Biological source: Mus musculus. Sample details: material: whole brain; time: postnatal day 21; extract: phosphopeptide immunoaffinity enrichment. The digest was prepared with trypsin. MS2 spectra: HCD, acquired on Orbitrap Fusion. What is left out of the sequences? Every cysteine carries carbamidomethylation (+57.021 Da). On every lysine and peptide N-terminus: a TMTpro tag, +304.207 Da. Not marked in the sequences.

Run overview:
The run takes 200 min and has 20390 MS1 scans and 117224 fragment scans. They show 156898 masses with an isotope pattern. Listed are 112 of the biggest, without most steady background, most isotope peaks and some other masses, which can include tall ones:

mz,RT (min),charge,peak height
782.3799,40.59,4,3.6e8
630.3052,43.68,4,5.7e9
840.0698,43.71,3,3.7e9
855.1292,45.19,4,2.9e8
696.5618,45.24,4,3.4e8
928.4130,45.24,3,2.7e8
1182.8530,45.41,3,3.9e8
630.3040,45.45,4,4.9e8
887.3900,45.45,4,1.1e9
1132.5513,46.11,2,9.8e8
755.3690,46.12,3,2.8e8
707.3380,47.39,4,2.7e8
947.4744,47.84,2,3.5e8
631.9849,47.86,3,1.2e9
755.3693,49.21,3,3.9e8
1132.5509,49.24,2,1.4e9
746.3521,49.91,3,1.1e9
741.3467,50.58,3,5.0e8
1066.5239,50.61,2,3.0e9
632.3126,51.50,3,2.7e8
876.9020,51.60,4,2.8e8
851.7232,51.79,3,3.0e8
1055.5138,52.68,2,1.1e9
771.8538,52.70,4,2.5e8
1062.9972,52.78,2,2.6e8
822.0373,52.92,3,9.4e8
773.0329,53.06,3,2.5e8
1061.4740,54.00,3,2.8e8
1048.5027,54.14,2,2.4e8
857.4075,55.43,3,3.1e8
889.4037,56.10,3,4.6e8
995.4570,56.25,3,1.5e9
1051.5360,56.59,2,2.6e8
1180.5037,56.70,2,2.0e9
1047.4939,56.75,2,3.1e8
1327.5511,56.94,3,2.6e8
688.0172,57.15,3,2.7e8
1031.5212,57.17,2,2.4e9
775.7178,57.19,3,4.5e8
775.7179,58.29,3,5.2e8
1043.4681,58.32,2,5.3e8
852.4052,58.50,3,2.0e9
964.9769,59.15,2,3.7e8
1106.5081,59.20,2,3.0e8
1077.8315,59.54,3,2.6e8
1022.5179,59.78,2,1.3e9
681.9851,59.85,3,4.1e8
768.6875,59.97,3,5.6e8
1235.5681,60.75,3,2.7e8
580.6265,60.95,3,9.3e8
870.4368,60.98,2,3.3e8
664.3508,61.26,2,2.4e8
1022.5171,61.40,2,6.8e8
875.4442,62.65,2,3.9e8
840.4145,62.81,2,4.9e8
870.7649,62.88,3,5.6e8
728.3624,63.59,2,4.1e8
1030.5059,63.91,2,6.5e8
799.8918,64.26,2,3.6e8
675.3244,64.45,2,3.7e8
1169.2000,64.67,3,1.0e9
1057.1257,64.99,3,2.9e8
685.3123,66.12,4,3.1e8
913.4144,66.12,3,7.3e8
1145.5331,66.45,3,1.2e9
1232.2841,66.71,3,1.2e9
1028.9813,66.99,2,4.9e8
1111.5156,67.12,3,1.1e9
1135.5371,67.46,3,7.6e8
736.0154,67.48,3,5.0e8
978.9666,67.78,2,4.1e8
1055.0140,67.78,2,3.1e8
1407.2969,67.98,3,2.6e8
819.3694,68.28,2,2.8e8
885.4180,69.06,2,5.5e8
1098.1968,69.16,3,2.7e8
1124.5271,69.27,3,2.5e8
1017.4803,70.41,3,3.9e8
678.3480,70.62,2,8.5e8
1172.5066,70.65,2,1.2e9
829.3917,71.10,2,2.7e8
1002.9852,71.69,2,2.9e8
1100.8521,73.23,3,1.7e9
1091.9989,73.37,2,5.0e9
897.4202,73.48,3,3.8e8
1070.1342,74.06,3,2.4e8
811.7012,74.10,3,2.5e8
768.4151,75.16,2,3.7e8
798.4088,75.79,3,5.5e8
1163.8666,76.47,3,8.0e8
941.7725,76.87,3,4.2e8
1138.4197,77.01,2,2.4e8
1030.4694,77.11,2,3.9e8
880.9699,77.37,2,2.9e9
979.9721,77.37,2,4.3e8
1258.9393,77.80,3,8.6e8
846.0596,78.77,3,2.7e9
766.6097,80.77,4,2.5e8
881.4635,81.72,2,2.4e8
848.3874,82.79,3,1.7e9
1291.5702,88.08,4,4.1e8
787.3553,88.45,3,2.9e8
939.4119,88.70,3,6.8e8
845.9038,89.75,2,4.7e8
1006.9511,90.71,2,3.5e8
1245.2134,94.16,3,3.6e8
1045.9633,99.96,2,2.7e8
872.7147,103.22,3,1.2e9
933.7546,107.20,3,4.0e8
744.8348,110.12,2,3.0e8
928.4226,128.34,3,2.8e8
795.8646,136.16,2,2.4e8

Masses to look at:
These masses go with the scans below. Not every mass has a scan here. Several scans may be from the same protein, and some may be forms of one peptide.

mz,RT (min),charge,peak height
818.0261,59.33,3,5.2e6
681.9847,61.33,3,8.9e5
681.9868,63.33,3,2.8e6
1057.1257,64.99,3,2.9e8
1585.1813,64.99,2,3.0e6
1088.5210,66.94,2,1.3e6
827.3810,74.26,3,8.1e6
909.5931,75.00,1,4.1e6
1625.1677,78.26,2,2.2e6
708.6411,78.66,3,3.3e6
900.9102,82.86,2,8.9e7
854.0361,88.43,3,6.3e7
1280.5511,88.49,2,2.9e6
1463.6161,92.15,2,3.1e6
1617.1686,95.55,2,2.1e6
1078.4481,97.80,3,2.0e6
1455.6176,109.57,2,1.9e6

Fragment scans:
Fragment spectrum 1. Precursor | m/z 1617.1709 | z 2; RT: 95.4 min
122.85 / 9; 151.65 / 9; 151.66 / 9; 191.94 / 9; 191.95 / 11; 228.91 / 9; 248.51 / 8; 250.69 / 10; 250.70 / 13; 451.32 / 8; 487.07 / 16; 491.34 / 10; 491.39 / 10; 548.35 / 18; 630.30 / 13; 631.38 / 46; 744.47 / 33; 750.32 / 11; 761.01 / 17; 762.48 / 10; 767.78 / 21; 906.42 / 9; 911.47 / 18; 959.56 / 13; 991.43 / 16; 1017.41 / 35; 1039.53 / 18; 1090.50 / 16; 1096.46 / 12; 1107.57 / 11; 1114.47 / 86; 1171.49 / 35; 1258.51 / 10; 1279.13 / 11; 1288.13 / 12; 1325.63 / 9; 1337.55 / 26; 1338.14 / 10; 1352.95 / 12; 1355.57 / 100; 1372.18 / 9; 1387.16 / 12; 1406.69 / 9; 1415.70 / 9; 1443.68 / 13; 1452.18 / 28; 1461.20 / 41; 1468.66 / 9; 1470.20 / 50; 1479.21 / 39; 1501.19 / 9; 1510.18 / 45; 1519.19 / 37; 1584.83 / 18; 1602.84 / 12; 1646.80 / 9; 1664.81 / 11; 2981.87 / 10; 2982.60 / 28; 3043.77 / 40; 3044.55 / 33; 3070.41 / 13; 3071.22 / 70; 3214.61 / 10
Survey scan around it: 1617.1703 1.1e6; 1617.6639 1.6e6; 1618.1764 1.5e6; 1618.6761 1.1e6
Annotation:
m/z 1017.41: y9
m/z 1114.47: y10 +P
m/z 1171.49: y11 +G
m/z 1258.51: y12 +S
m/z 1355.57: y13 +P
m/z 1468.66: y14 +L
m/z 548.35: b2 +SR
m/z 1096.46: y10-H2O
m/z 1337.55: y13-H2O
m/z 631.38: b3-H3PO4
m/z 744.47: b4-H3PO4
m/z 911.47: b5-H3PO4
m/z 991.43: b5-H2O
m/z 1039.53: b6-H3PO4
Proposed sequence: SRT(ph)LS(ph)QSSESGT(ph)LPSGPPGHTMEVSC
Confidence in the match: 0.15
Other candidates: SRT(ph)LSQSSES(ph)GT(ph)LPSGPPGHTMEVSC (confidence 0.10); SRT(ph)LSQSS(ph)ESGT(ph)LPSGPPGHTMEVSC (confidence 0.10); SRT(ph)LS(ph)QSS(ph)ESGTLPSGPPGHTMEVSC (confidence 0.05)
Localization is not certain.
Source protein: Protein NDRG2 (Ndrg2, Q9QYG0), if the peptide is right

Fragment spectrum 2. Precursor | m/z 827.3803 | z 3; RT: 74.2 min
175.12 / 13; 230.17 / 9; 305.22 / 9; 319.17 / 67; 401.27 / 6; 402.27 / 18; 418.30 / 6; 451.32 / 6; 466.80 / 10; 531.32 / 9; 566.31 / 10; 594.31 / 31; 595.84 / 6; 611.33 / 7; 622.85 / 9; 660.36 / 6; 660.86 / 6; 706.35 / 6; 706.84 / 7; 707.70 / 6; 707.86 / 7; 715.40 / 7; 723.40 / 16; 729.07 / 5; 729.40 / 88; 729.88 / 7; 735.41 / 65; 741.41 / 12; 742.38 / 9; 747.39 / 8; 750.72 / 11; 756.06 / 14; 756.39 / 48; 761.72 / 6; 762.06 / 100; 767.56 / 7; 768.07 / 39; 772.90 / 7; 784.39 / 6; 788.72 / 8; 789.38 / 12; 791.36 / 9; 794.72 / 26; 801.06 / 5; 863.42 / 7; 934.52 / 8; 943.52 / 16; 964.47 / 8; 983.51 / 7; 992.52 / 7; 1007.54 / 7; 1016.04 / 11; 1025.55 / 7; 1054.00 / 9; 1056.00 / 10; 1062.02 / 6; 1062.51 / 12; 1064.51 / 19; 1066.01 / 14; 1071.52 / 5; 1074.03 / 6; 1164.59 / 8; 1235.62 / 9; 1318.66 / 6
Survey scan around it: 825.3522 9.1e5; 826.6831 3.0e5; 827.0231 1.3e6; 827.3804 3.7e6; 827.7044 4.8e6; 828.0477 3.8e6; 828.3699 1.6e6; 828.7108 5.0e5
Annotation:
m/z 175.12: y1 +R
m/z 319.17: y3 +GS
m/z 863.42: y9
m/z 964.47: y10 +T
m/z 1164.59: y12 +SL
m/z 1235.62: y13 +A
m/z 418.30: b1 +L
m/z 1318.66: y14-H3PO4
m/z 794.72: p-H3PO4^3
m/z 305.22: intact tag
Proposed sequence: LS(ph)RS(ph)RT(ph)ASLTSAASIDGSR
Confidence in the match: 0.85
Source protein: Protein NDRG2 (Ndrg2, Q9QYG0)

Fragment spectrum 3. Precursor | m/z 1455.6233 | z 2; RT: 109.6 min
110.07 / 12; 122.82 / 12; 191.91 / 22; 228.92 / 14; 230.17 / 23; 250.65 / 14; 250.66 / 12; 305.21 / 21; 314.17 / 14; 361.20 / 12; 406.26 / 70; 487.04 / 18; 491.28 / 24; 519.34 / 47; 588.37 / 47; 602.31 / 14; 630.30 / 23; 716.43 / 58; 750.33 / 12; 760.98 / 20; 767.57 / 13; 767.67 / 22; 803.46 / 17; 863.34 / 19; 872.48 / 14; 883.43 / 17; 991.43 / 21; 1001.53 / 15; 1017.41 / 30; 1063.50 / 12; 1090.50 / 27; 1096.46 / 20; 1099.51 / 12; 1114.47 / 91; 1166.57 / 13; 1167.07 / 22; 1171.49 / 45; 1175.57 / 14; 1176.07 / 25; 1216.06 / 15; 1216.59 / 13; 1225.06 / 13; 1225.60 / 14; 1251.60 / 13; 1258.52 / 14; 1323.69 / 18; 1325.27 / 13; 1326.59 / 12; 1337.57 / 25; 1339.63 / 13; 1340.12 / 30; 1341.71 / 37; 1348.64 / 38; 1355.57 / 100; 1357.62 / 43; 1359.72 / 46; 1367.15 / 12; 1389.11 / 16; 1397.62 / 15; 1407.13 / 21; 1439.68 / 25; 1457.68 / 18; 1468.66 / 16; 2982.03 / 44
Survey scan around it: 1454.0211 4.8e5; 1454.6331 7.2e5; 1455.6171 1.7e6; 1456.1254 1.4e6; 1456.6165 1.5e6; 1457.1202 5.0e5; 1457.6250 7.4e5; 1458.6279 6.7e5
Annotation:
m/z 863.34: y7
m/z 1017.41: y9 +PG
m/z 1114.47: y10 +P
m/z 1171.49: y11 +G
m/z 1258.52: y12 +S
m/z 1355.57: y13 +P
m/z 1468.66: y14 +L
m/z 406.26: b1 +T
m/z 519.34: b2 +L
m/z 1096.46: y10-H2O
m/z 1337.57: y13-H2O
m/z 588.37: b3-H3PO4
m/z 716.43: b4-H3PO4
m/z 803.46: b5-H3PO4
m/z 883.43: b5-H2O
m/z 1099.51: b7-H3PO4
m/z 1457.68: b11-H3PO4
m/z 110.07: imm(H)
m/z 305.21: intact tag
Proposed sequence: TLS(ph)QSS(ph)ESGTLPSGPPGHTMEVSC
Confidence in the match: 0.35
Other candidates: TLS(ph)QSSES(ph)GTLPSGPPGHTMEVSC (confidence 0.30); TLS(ph)QSSESGT(ph)LPSGPPGHTMEVSC (confidence 0.25)
Localization is not certain.
Source protein: Protein NDRG2 (Ndrg2, Q9QYG0)

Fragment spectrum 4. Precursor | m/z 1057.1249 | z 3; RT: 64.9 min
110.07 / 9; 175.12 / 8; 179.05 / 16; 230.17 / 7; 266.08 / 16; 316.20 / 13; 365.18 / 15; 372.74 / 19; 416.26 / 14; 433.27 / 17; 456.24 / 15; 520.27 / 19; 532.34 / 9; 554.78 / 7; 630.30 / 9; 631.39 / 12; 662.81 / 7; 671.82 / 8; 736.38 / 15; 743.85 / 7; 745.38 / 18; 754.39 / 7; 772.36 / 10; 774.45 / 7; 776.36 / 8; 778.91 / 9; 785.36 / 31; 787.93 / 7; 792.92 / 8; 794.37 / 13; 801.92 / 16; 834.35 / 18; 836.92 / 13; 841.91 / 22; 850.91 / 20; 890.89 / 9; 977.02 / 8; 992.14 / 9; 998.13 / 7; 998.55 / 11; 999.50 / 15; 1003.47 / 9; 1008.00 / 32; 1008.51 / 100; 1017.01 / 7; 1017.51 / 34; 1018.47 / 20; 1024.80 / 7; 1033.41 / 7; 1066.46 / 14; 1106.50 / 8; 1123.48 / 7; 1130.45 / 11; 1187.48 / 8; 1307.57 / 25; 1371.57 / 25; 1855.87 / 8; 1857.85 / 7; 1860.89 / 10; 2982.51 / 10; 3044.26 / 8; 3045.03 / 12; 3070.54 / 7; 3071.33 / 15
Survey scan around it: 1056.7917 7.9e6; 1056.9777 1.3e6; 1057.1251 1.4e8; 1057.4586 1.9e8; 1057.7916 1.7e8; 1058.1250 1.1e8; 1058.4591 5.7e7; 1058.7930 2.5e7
Annotation:
m/z 179.05: y1 +C
m/z 266.08: y2 +S
m/z 1033.41: y9
m/z 1130.45: y10 +P
m/z 1187.48: y11 +G
m/z 1371.57: y13 +PS
m/z 365.18: b3^2 +S(ph)RT
m/z 1066.46: y10-CH4SO
m/z 1123.48: y11-CH4SO
m/z 1307.57: y13-CH4SO
m/z 631.39: b3-H3PO4
m/z 316.20: b3-H3PO4^2
m/z 372.74: b4-H3PO4^2
m/z 456.24: b5-H3PO4^2
m/z 520.27: b6-H3PO4^2
m/z 671.82: b9-H3PO4^2
m/z 743.85: b11-H3PO4^2
m/z 794.37: b12-H3PO4^2
m/z 834.35: b12-H2O^2
m/z 850.91: b13-H3PO4^2
m/z 890.89: b13-H2O^2
m/z 110.07: imm(H)
Proposed sequence: S(ph)RTLS(ph)QSSESGTLPSGPPGHTM(ox)EVSC
Confidence in the match: 0.80
Other candidates: SRT(ph)LS(ph)QSSESGTLPSGPPGHTM(ox)EVSC (confidence 0.20)
Localization is not certain.
Source protein: Protein NDRG2 (Ndrg2, Q9QYG0)

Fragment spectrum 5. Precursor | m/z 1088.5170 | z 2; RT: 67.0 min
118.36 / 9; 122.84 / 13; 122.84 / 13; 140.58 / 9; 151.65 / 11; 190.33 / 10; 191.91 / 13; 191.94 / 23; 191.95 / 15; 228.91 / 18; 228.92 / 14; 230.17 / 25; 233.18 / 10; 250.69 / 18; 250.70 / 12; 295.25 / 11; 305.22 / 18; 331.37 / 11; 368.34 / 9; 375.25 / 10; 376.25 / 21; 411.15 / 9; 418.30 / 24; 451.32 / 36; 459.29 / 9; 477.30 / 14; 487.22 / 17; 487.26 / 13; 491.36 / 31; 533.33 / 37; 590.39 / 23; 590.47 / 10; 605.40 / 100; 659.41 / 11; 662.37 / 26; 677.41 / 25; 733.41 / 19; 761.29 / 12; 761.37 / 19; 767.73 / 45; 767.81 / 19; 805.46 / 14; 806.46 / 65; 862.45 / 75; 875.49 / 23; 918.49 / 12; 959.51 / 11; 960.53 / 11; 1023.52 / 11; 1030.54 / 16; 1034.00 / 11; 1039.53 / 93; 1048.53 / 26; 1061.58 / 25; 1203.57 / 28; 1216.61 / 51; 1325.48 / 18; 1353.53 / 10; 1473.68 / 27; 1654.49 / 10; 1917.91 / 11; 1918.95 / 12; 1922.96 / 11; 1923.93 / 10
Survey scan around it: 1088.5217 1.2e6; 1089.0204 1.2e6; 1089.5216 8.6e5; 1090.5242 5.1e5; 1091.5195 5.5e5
Annotation:
m/z 451.32: y1 +K
m/z 605.40: y3 +PG
m/z 418.30: b1 +L
m/z 533.33: b2 +D
m/z 662.37: b3 +E
m/z 733.41: b4 +A
m/z 862.45: b5 +E
m/z 1203.57: b8 +PED
m/z 875.49: y7-H3PO4
m/z 1216.61: y10-H3PO4
m/z 1473.68: b12-H3PO4
m/z 1039.53: p-H3PO4^2
m/z 305.22: intact tag
Proposed sequence: LDEAEPEDS(ph)GGSPGK
Confidence in the match: 0.55
Other candidates: LDEAEPEDSGGS(ph)PGK (confidence 0.45)
Localization is not certain.
Source protein: Cholesin (Chlsn, Q9CXL3)

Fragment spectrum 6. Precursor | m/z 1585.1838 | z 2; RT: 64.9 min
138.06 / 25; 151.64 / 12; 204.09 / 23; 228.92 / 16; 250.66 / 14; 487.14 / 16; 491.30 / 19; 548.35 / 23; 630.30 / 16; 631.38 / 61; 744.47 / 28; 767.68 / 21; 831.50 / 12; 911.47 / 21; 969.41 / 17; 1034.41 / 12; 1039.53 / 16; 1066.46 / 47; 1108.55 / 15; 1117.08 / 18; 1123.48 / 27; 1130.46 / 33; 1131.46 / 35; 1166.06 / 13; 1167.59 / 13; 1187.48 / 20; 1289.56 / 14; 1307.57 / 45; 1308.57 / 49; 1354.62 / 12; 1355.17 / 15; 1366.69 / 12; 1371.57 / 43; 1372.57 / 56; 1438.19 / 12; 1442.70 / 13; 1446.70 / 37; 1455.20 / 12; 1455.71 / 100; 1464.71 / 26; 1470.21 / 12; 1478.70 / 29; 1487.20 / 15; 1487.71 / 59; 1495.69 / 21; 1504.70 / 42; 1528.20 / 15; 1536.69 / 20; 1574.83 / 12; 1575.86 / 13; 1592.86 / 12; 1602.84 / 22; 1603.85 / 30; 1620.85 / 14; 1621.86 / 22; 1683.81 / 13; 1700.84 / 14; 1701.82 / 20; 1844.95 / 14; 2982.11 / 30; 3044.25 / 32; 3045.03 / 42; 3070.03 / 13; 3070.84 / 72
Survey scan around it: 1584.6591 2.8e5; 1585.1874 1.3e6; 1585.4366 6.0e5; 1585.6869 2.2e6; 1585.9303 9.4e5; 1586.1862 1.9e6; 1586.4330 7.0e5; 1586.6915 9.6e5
Annotation:
m/z 1130.46: y10
m/z 1187.48: y11 +G
m/z 1371.57: y13 +PS
m/z 548.35: b2 +SR
m/z 1504.70: b11
m/z 969.41: y9-CH4SO
m/z 1066.46: y10-CH4SO
m/z 1123.48: y11-CH4SO
m/z 1307.57: y13-CH4SO
m/z 631.38: b3-H3PO4
m/z 744.47: b4-H3PO4
m/z 831.50: b5-H3PO4
m/z 911.47: b5-H2O
m/z 1039.53: b6-H2O
m/z 1131.46: y10 M+1
m/z 1308.57: y13-CH4SO M+1
m/z 1372.57: y13 M+1
Proposed sequence: SRT(ph)LSQSSESGT(ph)LPSGPPGHTM(ox)EVSC
Confidence in the match: 0.20
Other candidates: SRT(ph)LSQSSESGTLPS(ph)GPPGHTM(ox)EVSC (confidence 0.15); SRT(ph)LSQSSES(ph)GTLPSGPPGHTM(ox)EVSC (confidence 0.10); SRT(ph)LSQSS(ph)ESGTLPSGPPGHTM(ox)EVSC (confidence 0.10)
Localization is not certain.
Source protein: Protein NDRG2 (Ndrg2, Q9QYG0), if the peptide is right

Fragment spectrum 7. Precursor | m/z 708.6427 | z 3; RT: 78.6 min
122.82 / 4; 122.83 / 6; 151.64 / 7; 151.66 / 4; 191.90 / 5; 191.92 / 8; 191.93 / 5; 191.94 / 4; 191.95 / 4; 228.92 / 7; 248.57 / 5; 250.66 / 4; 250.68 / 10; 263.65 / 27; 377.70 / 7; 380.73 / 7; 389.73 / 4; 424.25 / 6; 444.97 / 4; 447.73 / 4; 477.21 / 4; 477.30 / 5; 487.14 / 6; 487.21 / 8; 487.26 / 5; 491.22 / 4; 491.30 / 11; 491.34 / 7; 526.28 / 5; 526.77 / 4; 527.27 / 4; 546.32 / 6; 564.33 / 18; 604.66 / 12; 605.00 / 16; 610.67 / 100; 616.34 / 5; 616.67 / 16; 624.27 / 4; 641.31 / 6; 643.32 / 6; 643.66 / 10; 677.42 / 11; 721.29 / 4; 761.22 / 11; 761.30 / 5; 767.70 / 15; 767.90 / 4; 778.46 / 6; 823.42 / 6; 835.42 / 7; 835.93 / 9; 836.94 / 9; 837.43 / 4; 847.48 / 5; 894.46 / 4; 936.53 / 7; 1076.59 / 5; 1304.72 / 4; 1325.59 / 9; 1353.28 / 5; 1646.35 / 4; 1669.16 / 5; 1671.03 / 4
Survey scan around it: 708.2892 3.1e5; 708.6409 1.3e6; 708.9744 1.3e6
Annotation:
m/z 477.30: b2 +TA
m/z 564.33: b3 +S
m/z 677.42: b4 +L
m/z 778.46: b5 +T
m/z 936.53: b7 +SA
m/z 624.27: y5-H3PO4
m/z 546.32: b3-H2O
m/z 847.48: b6-H2O
m/z 1076.59: b9-H3PO4
Proposed sequence: TASLTSAAS(ph)IDGS(ph)RS(ph)R
Confidence in the match: 0.65
Other candidates: TASLTS(ph)AASIDGS(ph)RS(ph)R (confidence 0.20)
Localization is not certain.
Source protein: Protein NDRG2 (Ndrg2, Q9QYG0)

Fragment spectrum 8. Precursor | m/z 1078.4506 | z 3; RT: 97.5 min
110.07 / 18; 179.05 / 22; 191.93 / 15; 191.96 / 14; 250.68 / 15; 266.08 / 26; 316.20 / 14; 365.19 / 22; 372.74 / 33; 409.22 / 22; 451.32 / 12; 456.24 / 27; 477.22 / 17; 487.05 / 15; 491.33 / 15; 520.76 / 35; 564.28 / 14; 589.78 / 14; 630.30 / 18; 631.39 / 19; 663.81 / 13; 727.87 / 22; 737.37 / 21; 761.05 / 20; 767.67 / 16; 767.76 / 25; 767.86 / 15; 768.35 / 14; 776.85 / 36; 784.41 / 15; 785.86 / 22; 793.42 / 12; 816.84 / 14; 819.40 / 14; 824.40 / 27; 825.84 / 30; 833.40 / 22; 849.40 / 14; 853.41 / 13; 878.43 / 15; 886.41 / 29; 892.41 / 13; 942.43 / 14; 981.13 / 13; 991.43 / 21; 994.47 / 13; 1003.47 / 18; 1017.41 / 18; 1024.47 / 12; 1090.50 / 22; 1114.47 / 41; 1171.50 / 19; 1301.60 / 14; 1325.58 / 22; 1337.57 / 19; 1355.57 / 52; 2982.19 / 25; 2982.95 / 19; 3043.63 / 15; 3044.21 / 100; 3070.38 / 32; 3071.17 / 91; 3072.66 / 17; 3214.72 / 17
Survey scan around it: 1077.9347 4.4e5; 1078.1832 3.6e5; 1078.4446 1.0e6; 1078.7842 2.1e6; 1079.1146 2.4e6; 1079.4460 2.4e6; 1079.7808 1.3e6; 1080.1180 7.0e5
Annotation:
m/z 179.05: y1 +C
m/z 266.08: y2 +S
m/z 1017.41: y9
m/z 1114.47: y10 +P
m/z 1355.57: y13 +PSG
m/z 365.19: b3^2 +S(ph)RT
m/z 1337.57: y13-H2O
m/z 631.39: b3-H3PO4
m/z 316.20: b3-H3PO4^2
m/z 372.74: b4-H3PO4^2
m/z 991.43: b5-H2O
m/z 456.24: b5-H3PO4^2
m/z 110.07: imm(H)
Proposed sequence: S(ph)RTLS(ph)QSS(ph)ESGTLPSGPPGHTMEVSC
Confidence in the match: 0.20
Other candidates: S(ph)RTLS(ph)QSSES(ph)GTLPSGPPGHTMEVSC (confidence 0.15); S(ph)RTLS(ph)QS(ph)SESGTLPSGPPGHTMEVSC (confidence 0.15); S(ph)RTLS(ph)QSSESGT(ph)LPSGPPGHTMEVSC (confidence 0.10)
Localization is not certain.
Source protein: Protein NDRG2 (Ndrg2, Q9QYG0), if the peptide is right

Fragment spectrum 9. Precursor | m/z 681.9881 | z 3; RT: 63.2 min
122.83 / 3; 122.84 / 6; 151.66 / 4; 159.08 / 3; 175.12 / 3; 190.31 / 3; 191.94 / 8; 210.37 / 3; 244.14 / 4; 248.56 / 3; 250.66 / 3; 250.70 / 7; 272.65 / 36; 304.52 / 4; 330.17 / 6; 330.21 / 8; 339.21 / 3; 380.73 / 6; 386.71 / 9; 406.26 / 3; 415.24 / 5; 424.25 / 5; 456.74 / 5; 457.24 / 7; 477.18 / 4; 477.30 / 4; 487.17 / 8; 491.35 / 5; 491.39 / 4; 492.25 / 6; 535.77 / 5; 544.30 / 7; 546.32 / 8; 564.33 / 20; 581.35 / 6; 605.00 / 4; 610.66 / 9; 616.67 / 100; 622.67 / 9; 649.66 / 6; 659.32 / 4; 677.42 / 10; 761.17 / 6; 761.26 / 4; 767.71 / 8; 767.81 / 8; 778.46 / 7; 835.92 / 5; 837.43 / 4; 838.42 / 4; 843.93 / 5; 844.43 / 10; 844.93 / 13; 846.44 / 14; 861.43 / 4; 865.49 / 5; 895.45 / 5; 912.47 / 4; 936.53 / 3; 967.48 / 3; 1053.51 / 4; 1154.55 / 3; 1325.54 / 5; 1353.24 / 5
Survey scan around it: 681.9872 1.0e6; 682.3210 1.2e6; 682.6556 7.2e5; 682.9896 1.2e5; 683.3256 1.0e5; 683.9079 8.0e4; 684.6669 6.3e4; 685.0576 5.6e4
Annotation:
m/z 175.12: y1 +R
m/z 406.26: b1 +T
m/z 477.30: b2 +A
m/z 564.33: b3 +S
m/z 677.42: b4 +L
m/z 778.46: b5 +T
m/z 865.49: b6 +S
m/z 936.53: b7 +A
m/z 244.14: y2-H3PO4
m/z 544.30: y5-H3PO4
m/z 272.65: y5-H3PO4^2
m/z 659.32: y6-H3PO4
m/z 330.17: y6-H3PO4^2
m/z 386.71: y7-H3PO4^2
m/z 546.32: b3-H2O
Proposed sequence: TASLTSAAS(ph)IDGSRS(ph)R
Confidence in the match: 0.55
Other candidates: TASLTSAAS(ph)IDGS(ph)RSR (confidence 0.35)
Localization is not certain.
Source protein: Protein NDRG2 (Ndrg2, Q9QYG0)

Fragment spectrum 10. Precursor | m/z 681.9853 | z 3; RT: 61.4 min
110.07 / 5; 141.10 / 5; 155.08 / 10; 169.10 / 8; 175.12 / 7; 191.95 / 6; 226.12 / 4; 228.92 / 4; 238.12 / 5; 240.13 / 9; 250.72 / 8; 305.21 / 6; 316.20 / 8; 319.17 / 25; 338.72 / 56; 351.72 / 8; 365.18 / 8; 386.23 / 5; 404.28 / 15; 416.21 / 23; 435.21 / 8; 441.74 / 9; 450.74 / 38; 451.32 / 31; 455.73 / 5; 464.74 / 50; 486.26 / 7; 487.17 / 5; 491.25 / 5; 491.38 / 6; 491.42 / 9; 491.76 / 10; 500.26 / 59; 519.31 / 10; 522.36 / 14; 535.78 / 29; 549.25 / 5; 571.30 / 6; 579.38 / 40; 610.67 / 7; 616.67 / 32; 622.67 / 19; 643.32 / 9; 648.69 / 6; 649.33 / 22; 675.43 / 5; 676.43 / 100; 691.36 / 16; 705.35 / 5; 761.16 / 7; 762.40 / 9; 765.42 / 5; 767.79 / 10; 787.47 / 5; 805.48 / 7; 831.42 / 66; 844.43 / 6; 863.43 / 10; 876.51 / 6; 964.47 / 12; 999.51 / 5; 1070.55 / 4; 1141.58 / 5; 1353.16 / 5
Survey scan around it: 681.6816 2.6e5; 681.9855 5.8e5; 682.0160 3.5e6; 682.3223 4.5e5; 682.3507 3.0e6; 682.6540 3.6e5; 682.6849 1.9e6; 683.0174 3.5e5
Against scan 2, the neutral mass is about 436.18 Da lighter. Recurring here: scan 2's y1, y3, y9 and y10.
Annotation:
m/z 175.12: y1 +R
m/z 319.17: y3 +GS
m/z 705.35: y7
m/z 863.43: y9 +SA
m/z 964.47: y10 +T
m/z 365.18: b3^2 +S(ph)RT
m/z 316.20: b3-H3PO4^2
m/z 351.72: b4-H3PO4^2
m/z 435.21: b5-H3PO4^2
m/z 491.76: b6-H3PO4^2
m/z 649.33: p-H3PO4^3
m/z 305.21: intact tag
Proposed sequence: S(ph)RTAS(ph)LTSAASIDGSR
Confidence in the match: 0.50
Other candidates: SRT(ph)AS(ph)LTSAASIDGSR (confidence 0.40)
Localization is not certain.
Source protein: Protein NDRG2 (Ndrg2, Q9QYG0)

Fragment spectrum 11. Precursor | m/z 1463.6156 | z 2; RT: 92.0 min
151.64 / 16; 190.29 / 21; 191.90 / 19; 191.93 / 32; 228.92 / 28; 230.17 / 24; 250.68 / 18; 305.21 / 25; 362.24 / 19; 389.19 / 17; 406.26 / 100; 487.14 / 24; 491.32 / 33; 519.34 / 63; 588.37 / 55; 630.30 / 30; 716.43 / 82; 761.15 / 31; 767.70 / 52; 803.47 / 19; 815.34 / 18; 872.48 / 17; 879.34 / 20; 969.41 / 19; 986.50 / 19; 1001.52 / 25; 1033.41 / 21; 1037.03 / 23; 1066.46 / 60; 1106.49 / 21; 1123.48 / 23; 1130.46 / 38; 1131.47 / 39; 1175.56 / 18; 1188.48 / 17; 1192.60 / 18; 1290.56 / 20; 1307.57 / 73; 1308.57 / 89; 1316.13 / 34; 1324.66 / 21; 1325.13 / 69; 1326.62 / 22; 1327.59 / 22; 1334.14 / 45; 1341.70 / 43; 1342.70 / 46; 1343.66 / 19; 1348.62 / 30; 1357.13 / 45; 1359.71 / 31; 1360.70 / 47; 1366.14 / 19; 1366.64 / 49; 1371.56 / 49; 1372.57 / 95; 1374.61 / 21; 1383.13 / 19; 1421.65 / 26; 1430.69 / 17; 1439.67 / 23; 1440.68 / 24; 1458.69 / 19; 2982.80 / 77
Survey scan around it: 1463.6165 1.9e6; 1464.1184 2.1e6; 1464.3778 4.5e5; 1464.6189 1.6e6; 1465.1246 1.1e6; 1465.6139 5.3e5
Annotation:
m/z 879.34: y7
m/z 1033.41: y9 +PG
m/z 1130.46: y10 +P
m/z 1371.56: y13 +PSG
m/z 406.26: b1 +T
m/z 519.34: b2 +L
m/z 1374.61: b23^2
m/z 815.34: y7-CH4SO
m/z 969.41: y9-CH4SO
m/z 1066.46: y10-CH4SO
m/z 1123.48: y11-CH4SO
m/z 1307.57: y13-CH4SO
m/z 588.37: b3-H3PO4
m/z 716.43: b4-H3PO4
m/z 803.47: b5-H3PO4
m/z 389.19: internal PPGH
m/z 305.21: intact tag
m/z 1131.47: y10 M+1
m/z 1308.57: y13-CH4SO M+1
Proposed sequence: TLS(ph)QSSES(ph)GTLPSGPPGHTM(ox)EVSC
Confidence in the match: 0.25
Other candidates: TLS(ph)QSSESGT(ph)LPSGPPGHTM(ox)EVSC (confidence 0.25); TLS(ph)QSS(ph)ESGTLPSGPPGHTM(ox)EVSC (confidence 0.15)
Localization is not certain.
Source protein: Protein NDRG2 (Ndrg2, Q9QYG0), if the peptide is right

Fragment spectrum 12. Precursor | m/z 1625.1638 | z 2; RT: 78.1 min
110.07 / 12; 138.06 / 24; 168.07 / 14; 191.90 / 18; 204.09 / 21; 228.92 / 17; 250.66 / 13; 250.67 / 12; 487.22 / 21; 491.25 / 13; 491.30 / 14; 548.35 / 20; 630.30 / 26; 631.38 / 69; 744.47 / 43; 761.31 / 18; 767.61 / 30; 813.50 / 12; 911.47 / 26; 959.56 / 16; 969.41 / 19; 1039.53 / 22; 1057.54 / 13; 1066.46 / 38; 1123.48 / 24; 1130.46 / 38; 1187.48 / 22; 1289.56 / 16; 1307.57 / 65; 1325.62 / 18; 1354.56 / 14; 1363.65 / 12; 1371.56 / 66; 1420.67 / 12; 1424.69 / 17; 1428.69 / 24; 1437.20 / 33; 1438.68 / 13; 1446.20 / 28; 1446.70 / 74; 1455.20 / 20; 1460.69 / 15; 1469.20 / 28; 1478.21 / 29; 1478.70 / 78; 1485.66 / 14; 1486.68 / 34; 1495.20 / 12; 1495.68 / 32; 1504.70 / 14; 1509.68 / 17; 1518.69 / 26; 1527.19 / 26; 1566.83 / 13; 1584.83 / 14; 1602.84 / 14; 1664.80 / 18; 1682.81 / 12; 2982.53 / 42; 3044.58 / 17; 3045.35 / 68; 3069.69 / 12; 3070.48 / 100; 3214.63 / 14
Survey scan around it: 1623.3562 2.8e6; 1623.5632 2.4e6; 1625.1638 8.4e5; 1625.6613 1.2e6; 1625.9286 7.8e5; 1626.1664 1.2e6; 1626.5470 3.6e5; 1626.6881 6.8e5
Annotation:
m/z 1130.46: y10
m/z 1187.48: y11 +G
m/z 1371.56: y13 +PS
m/z 548.35: b2 +SR
m/z 1057.54: b6
m/z 969.41: y9-CH4SO
m/z 1066.46: y10-CH4SO
m/z 1123.48: y11-CH4SO
m/z 1307.57: y13-CH4SO
m/z 631.38: b3-H3PO4
m/z 744.47: b4-H3PO4
m/z 911.47: b5-H2O
m/z 959.56: b6-H3PO4
m/z 1039.53: b6-H2O
m/z 1486.68: b11-H3PO4
m/z 110.07: imm(H)
Proposed sequence: SRT(ph)LSQSSES(ph)GT(ph)LPSGPPGHTM(ox)EVSC
Confidence in the match: 0.20
Other candidates: SRT(ph)LSQSS(ph)ESGT(ph)LPSGPPGHTM(ox)EVSC (confidence 0.20); SRT(ph)LSQS(ph)SESGT(ph)LPSGPPGHTM(ox)EVSC (confidence 0.15); S(ph)RTLSQSS(ph)ESGT(ph)LPSGPPGHTM(ox)EVSC (confidence 0.10)
Localization is not certain.
Source protein: Protein NDRG2 (Ndrg2, Q9QYG0), if the peptide is right

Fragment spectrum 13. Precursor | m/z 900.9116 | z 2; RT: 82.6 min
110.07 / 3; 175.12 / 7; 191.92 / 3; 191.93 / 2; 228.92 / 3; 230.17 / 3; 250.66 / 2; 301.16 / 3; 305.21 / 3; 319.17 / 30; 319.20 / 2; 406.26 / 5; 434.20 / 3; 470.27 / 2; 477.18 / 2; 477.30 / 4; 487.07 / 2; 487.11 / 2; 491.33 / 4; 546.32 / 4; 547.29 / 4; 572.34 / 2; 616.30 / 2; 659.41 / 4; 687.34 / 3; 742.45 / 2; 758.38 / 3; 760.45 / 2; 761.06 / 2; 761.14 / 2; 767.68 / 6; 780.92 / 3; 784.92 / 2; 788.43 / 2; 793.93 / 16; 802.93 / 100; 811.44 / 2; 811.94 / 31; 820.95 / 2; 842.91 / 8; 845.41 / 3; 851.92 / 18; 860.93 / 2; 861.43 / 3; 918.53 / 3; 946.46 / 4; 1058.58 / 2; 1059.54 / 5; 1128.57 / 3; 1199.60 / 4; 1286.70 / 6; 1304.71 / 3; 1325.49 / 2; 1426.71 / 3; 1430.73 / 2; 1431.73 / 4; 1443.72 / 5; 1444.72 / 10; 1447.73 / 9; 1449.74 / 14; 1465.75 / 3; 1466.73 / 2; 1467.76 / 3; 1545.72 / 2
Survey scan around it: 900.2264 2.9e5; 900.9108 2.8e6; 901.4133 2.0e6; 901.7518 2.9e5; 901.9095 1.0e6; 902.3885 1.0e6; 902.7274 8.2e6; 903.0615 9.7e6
Annotation:
m/z 175.12: y1 +R
m/z 319.17: y3 +GS
m/z 434.20: y4 +D
m/z 547.29: y5 +I
m/z 406.26: b1 +T
m/z 477.30: b2 +A
m/z 301.16: y3-H2O
m/z 687.34: y7-H3PO4
m/z 758.38: y8-H3PO4
m/z 845.41: y9-H3PO4
m/z 946.46: y10-H3PO4
m/z 1059.54: y11-H3PO4
m/z 546.32: b3-H3PO4
m/z 659.41: b4-H3PO4
m/z 760.45: b5-H3PO4
m/z 918.53: b7-H3PO4
m/z 616.30: a3
m/z 851.92: p-H3PO4^2
m/z 305.21: intact tag
Proposed sequence: TAS(ph)LTSAAS(ph)IDGSR
Confidence in the match: 0.99
Source protein: Protein NDRG2 (Ndrg2, Q9QYG0)

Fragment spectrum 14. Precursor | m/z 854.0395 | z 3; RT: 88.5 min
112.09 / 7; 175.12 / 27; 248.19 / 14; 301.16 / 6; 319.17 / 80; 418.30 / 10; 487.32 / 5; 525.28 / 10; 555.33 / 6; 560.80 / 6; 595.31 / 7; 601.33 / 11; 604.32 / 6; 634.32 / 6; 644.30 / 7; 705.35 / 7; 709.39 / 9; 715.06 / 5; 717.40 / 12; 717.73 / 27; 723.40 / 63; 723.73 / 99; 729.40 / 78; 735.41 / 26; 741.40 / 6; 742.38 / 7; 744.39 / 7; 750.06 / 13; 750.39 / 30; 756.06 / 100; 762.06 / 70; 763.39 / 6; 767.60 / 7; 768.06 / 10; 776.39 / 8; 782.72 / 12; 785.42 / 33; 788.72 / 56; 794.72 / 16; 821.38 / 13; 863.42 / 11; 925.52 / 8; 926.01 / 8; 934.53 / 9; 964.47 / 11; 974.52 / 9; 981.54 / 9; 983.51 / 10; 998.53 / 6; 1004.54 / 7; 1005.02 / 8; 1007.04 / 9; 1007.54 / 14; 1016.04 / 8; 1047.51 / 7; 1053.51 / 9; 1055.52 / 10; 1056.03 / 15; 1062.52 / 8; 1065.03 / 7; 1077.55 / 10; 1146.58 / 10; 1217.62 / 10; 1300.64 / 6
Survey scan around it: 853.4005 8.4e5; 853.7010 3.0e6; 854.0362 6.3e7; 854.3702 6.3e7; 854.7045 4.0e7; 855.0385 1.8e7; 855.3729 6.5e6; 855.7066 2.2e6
Against scan 2, this peptide measures about 79.98 Da heavier. Shared peaks include scan 2's b1, y1, y3, y9 and y10.
Annotation:
m/z 175.12: y1 +R
m/z 319.17: y3 +GS
m/z 634.32: y6 +SID
m/z 705.35: y7 +A
m/z 776.39: y8 +A
m/z 863.42: y9 +S
m/z 964.47: y10 +T
m/z 1077.55: y11 +L
m/z 418.30: b1 +L
m/z 741.40: b3 +S(ph)R
m/z 301.16: y3-H2O
m/z 1146.58: y12-H3PO4
m/z 1217.62: y13-H3PO4
m/z 487.32: b2-H3PO4
m/z 821.38: p-H3PO4^3
m/z 112.09: imm(R-NH3)
Proposed sequence: LS(ph)RS(ph)RT(ph)AS(ph)LTSAASIDGSR
Confidence in the match: 0.98
Source protein: Protein NDRG2 (Ndrg2, Q9QYG0)

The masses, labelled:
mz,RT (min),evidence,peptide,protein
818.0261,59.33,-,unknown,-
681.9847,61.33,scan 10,S(ph)RTAS(ph)LTSAASIDGSR (site uncertain),Ndrg2
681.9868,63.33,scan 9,TASLTSAAS(ph)IDGSRS(ph)R (site uncertain),Ndrg2
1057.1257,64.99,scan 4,S(ph)RTLS(ph)QSSESGTLPSGPPGHTM(ox)EVSC (site uncertain),Ndrg2
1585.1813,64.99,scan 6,SRT(ph)LSQSSESGT(ph)LPSGPPGHTM(ox)EVSC (only a guess),"Ndrg2, if the peptide is right"
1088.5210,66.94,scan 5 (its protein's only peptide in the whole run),LDEAEPEDS(ph)GGSPGK (site uncertain),Chlsn (rests on one peptide)
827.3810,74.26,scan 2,LS(ph)RS(ph)RT(ph)ASLTSAASIDGSR,Ndrg2
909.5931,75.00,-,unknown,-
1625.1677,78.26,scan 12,SRT(ph)LSQSSES(ph)GT(ph)LPSGPPGHTM(ox)EVSC (only a guess),"Ndrg2, if the peptide is right"
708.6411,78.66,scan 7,TASLTSAAS(ph)IDGS(ph)RS(ph)R (site uncertain),Ndrg2
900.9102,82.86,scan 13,TAS(ph)LTSAAS(ph)IDGSR,Ndrg2
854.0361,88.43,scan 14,LS(ph)RS(ph)RT(ph)AS(ph)LTSAASIDGSR,Ndrg2
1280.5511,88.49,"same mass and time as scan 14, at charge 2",LS(ph)RS(ph)RT(ph)AS(ph)LTSAASIDGSR,Ndrg2
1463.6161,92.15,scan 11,TLS(ph)QSSES(ph)GTLPSGPPGHTM(ox)EVSC (only a guess),"Ndrg2, if the peptide is right"
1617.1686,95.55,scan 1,SRT(ph)LS(ph)QSSESGT(ph)LPSGPPGHTMEVSC (only a guess),"Ndrg2, if the peptide is right"
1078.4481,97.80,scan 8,S(ph)RTLS(ph)QSS(ph)ESGTLPSGPPGHTMEVSC (only a guess),"Ndrg2, if the peptide is right"
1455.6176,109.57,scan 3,TLS(ph)QSS(ph)ESGTLPSGPPGHTMEVSC (site uncertain),Ndrg2

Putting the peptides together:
- Scans 2, 3, 4, 7, 9, 10, 13 and 14: 6 peptides of Protein NDRG2 (Ndrg2, Q9QYG0). These scans cover residues 325-371 of its 371 residues. Scans 1, 6, 8, 11 and 12 may belong here too.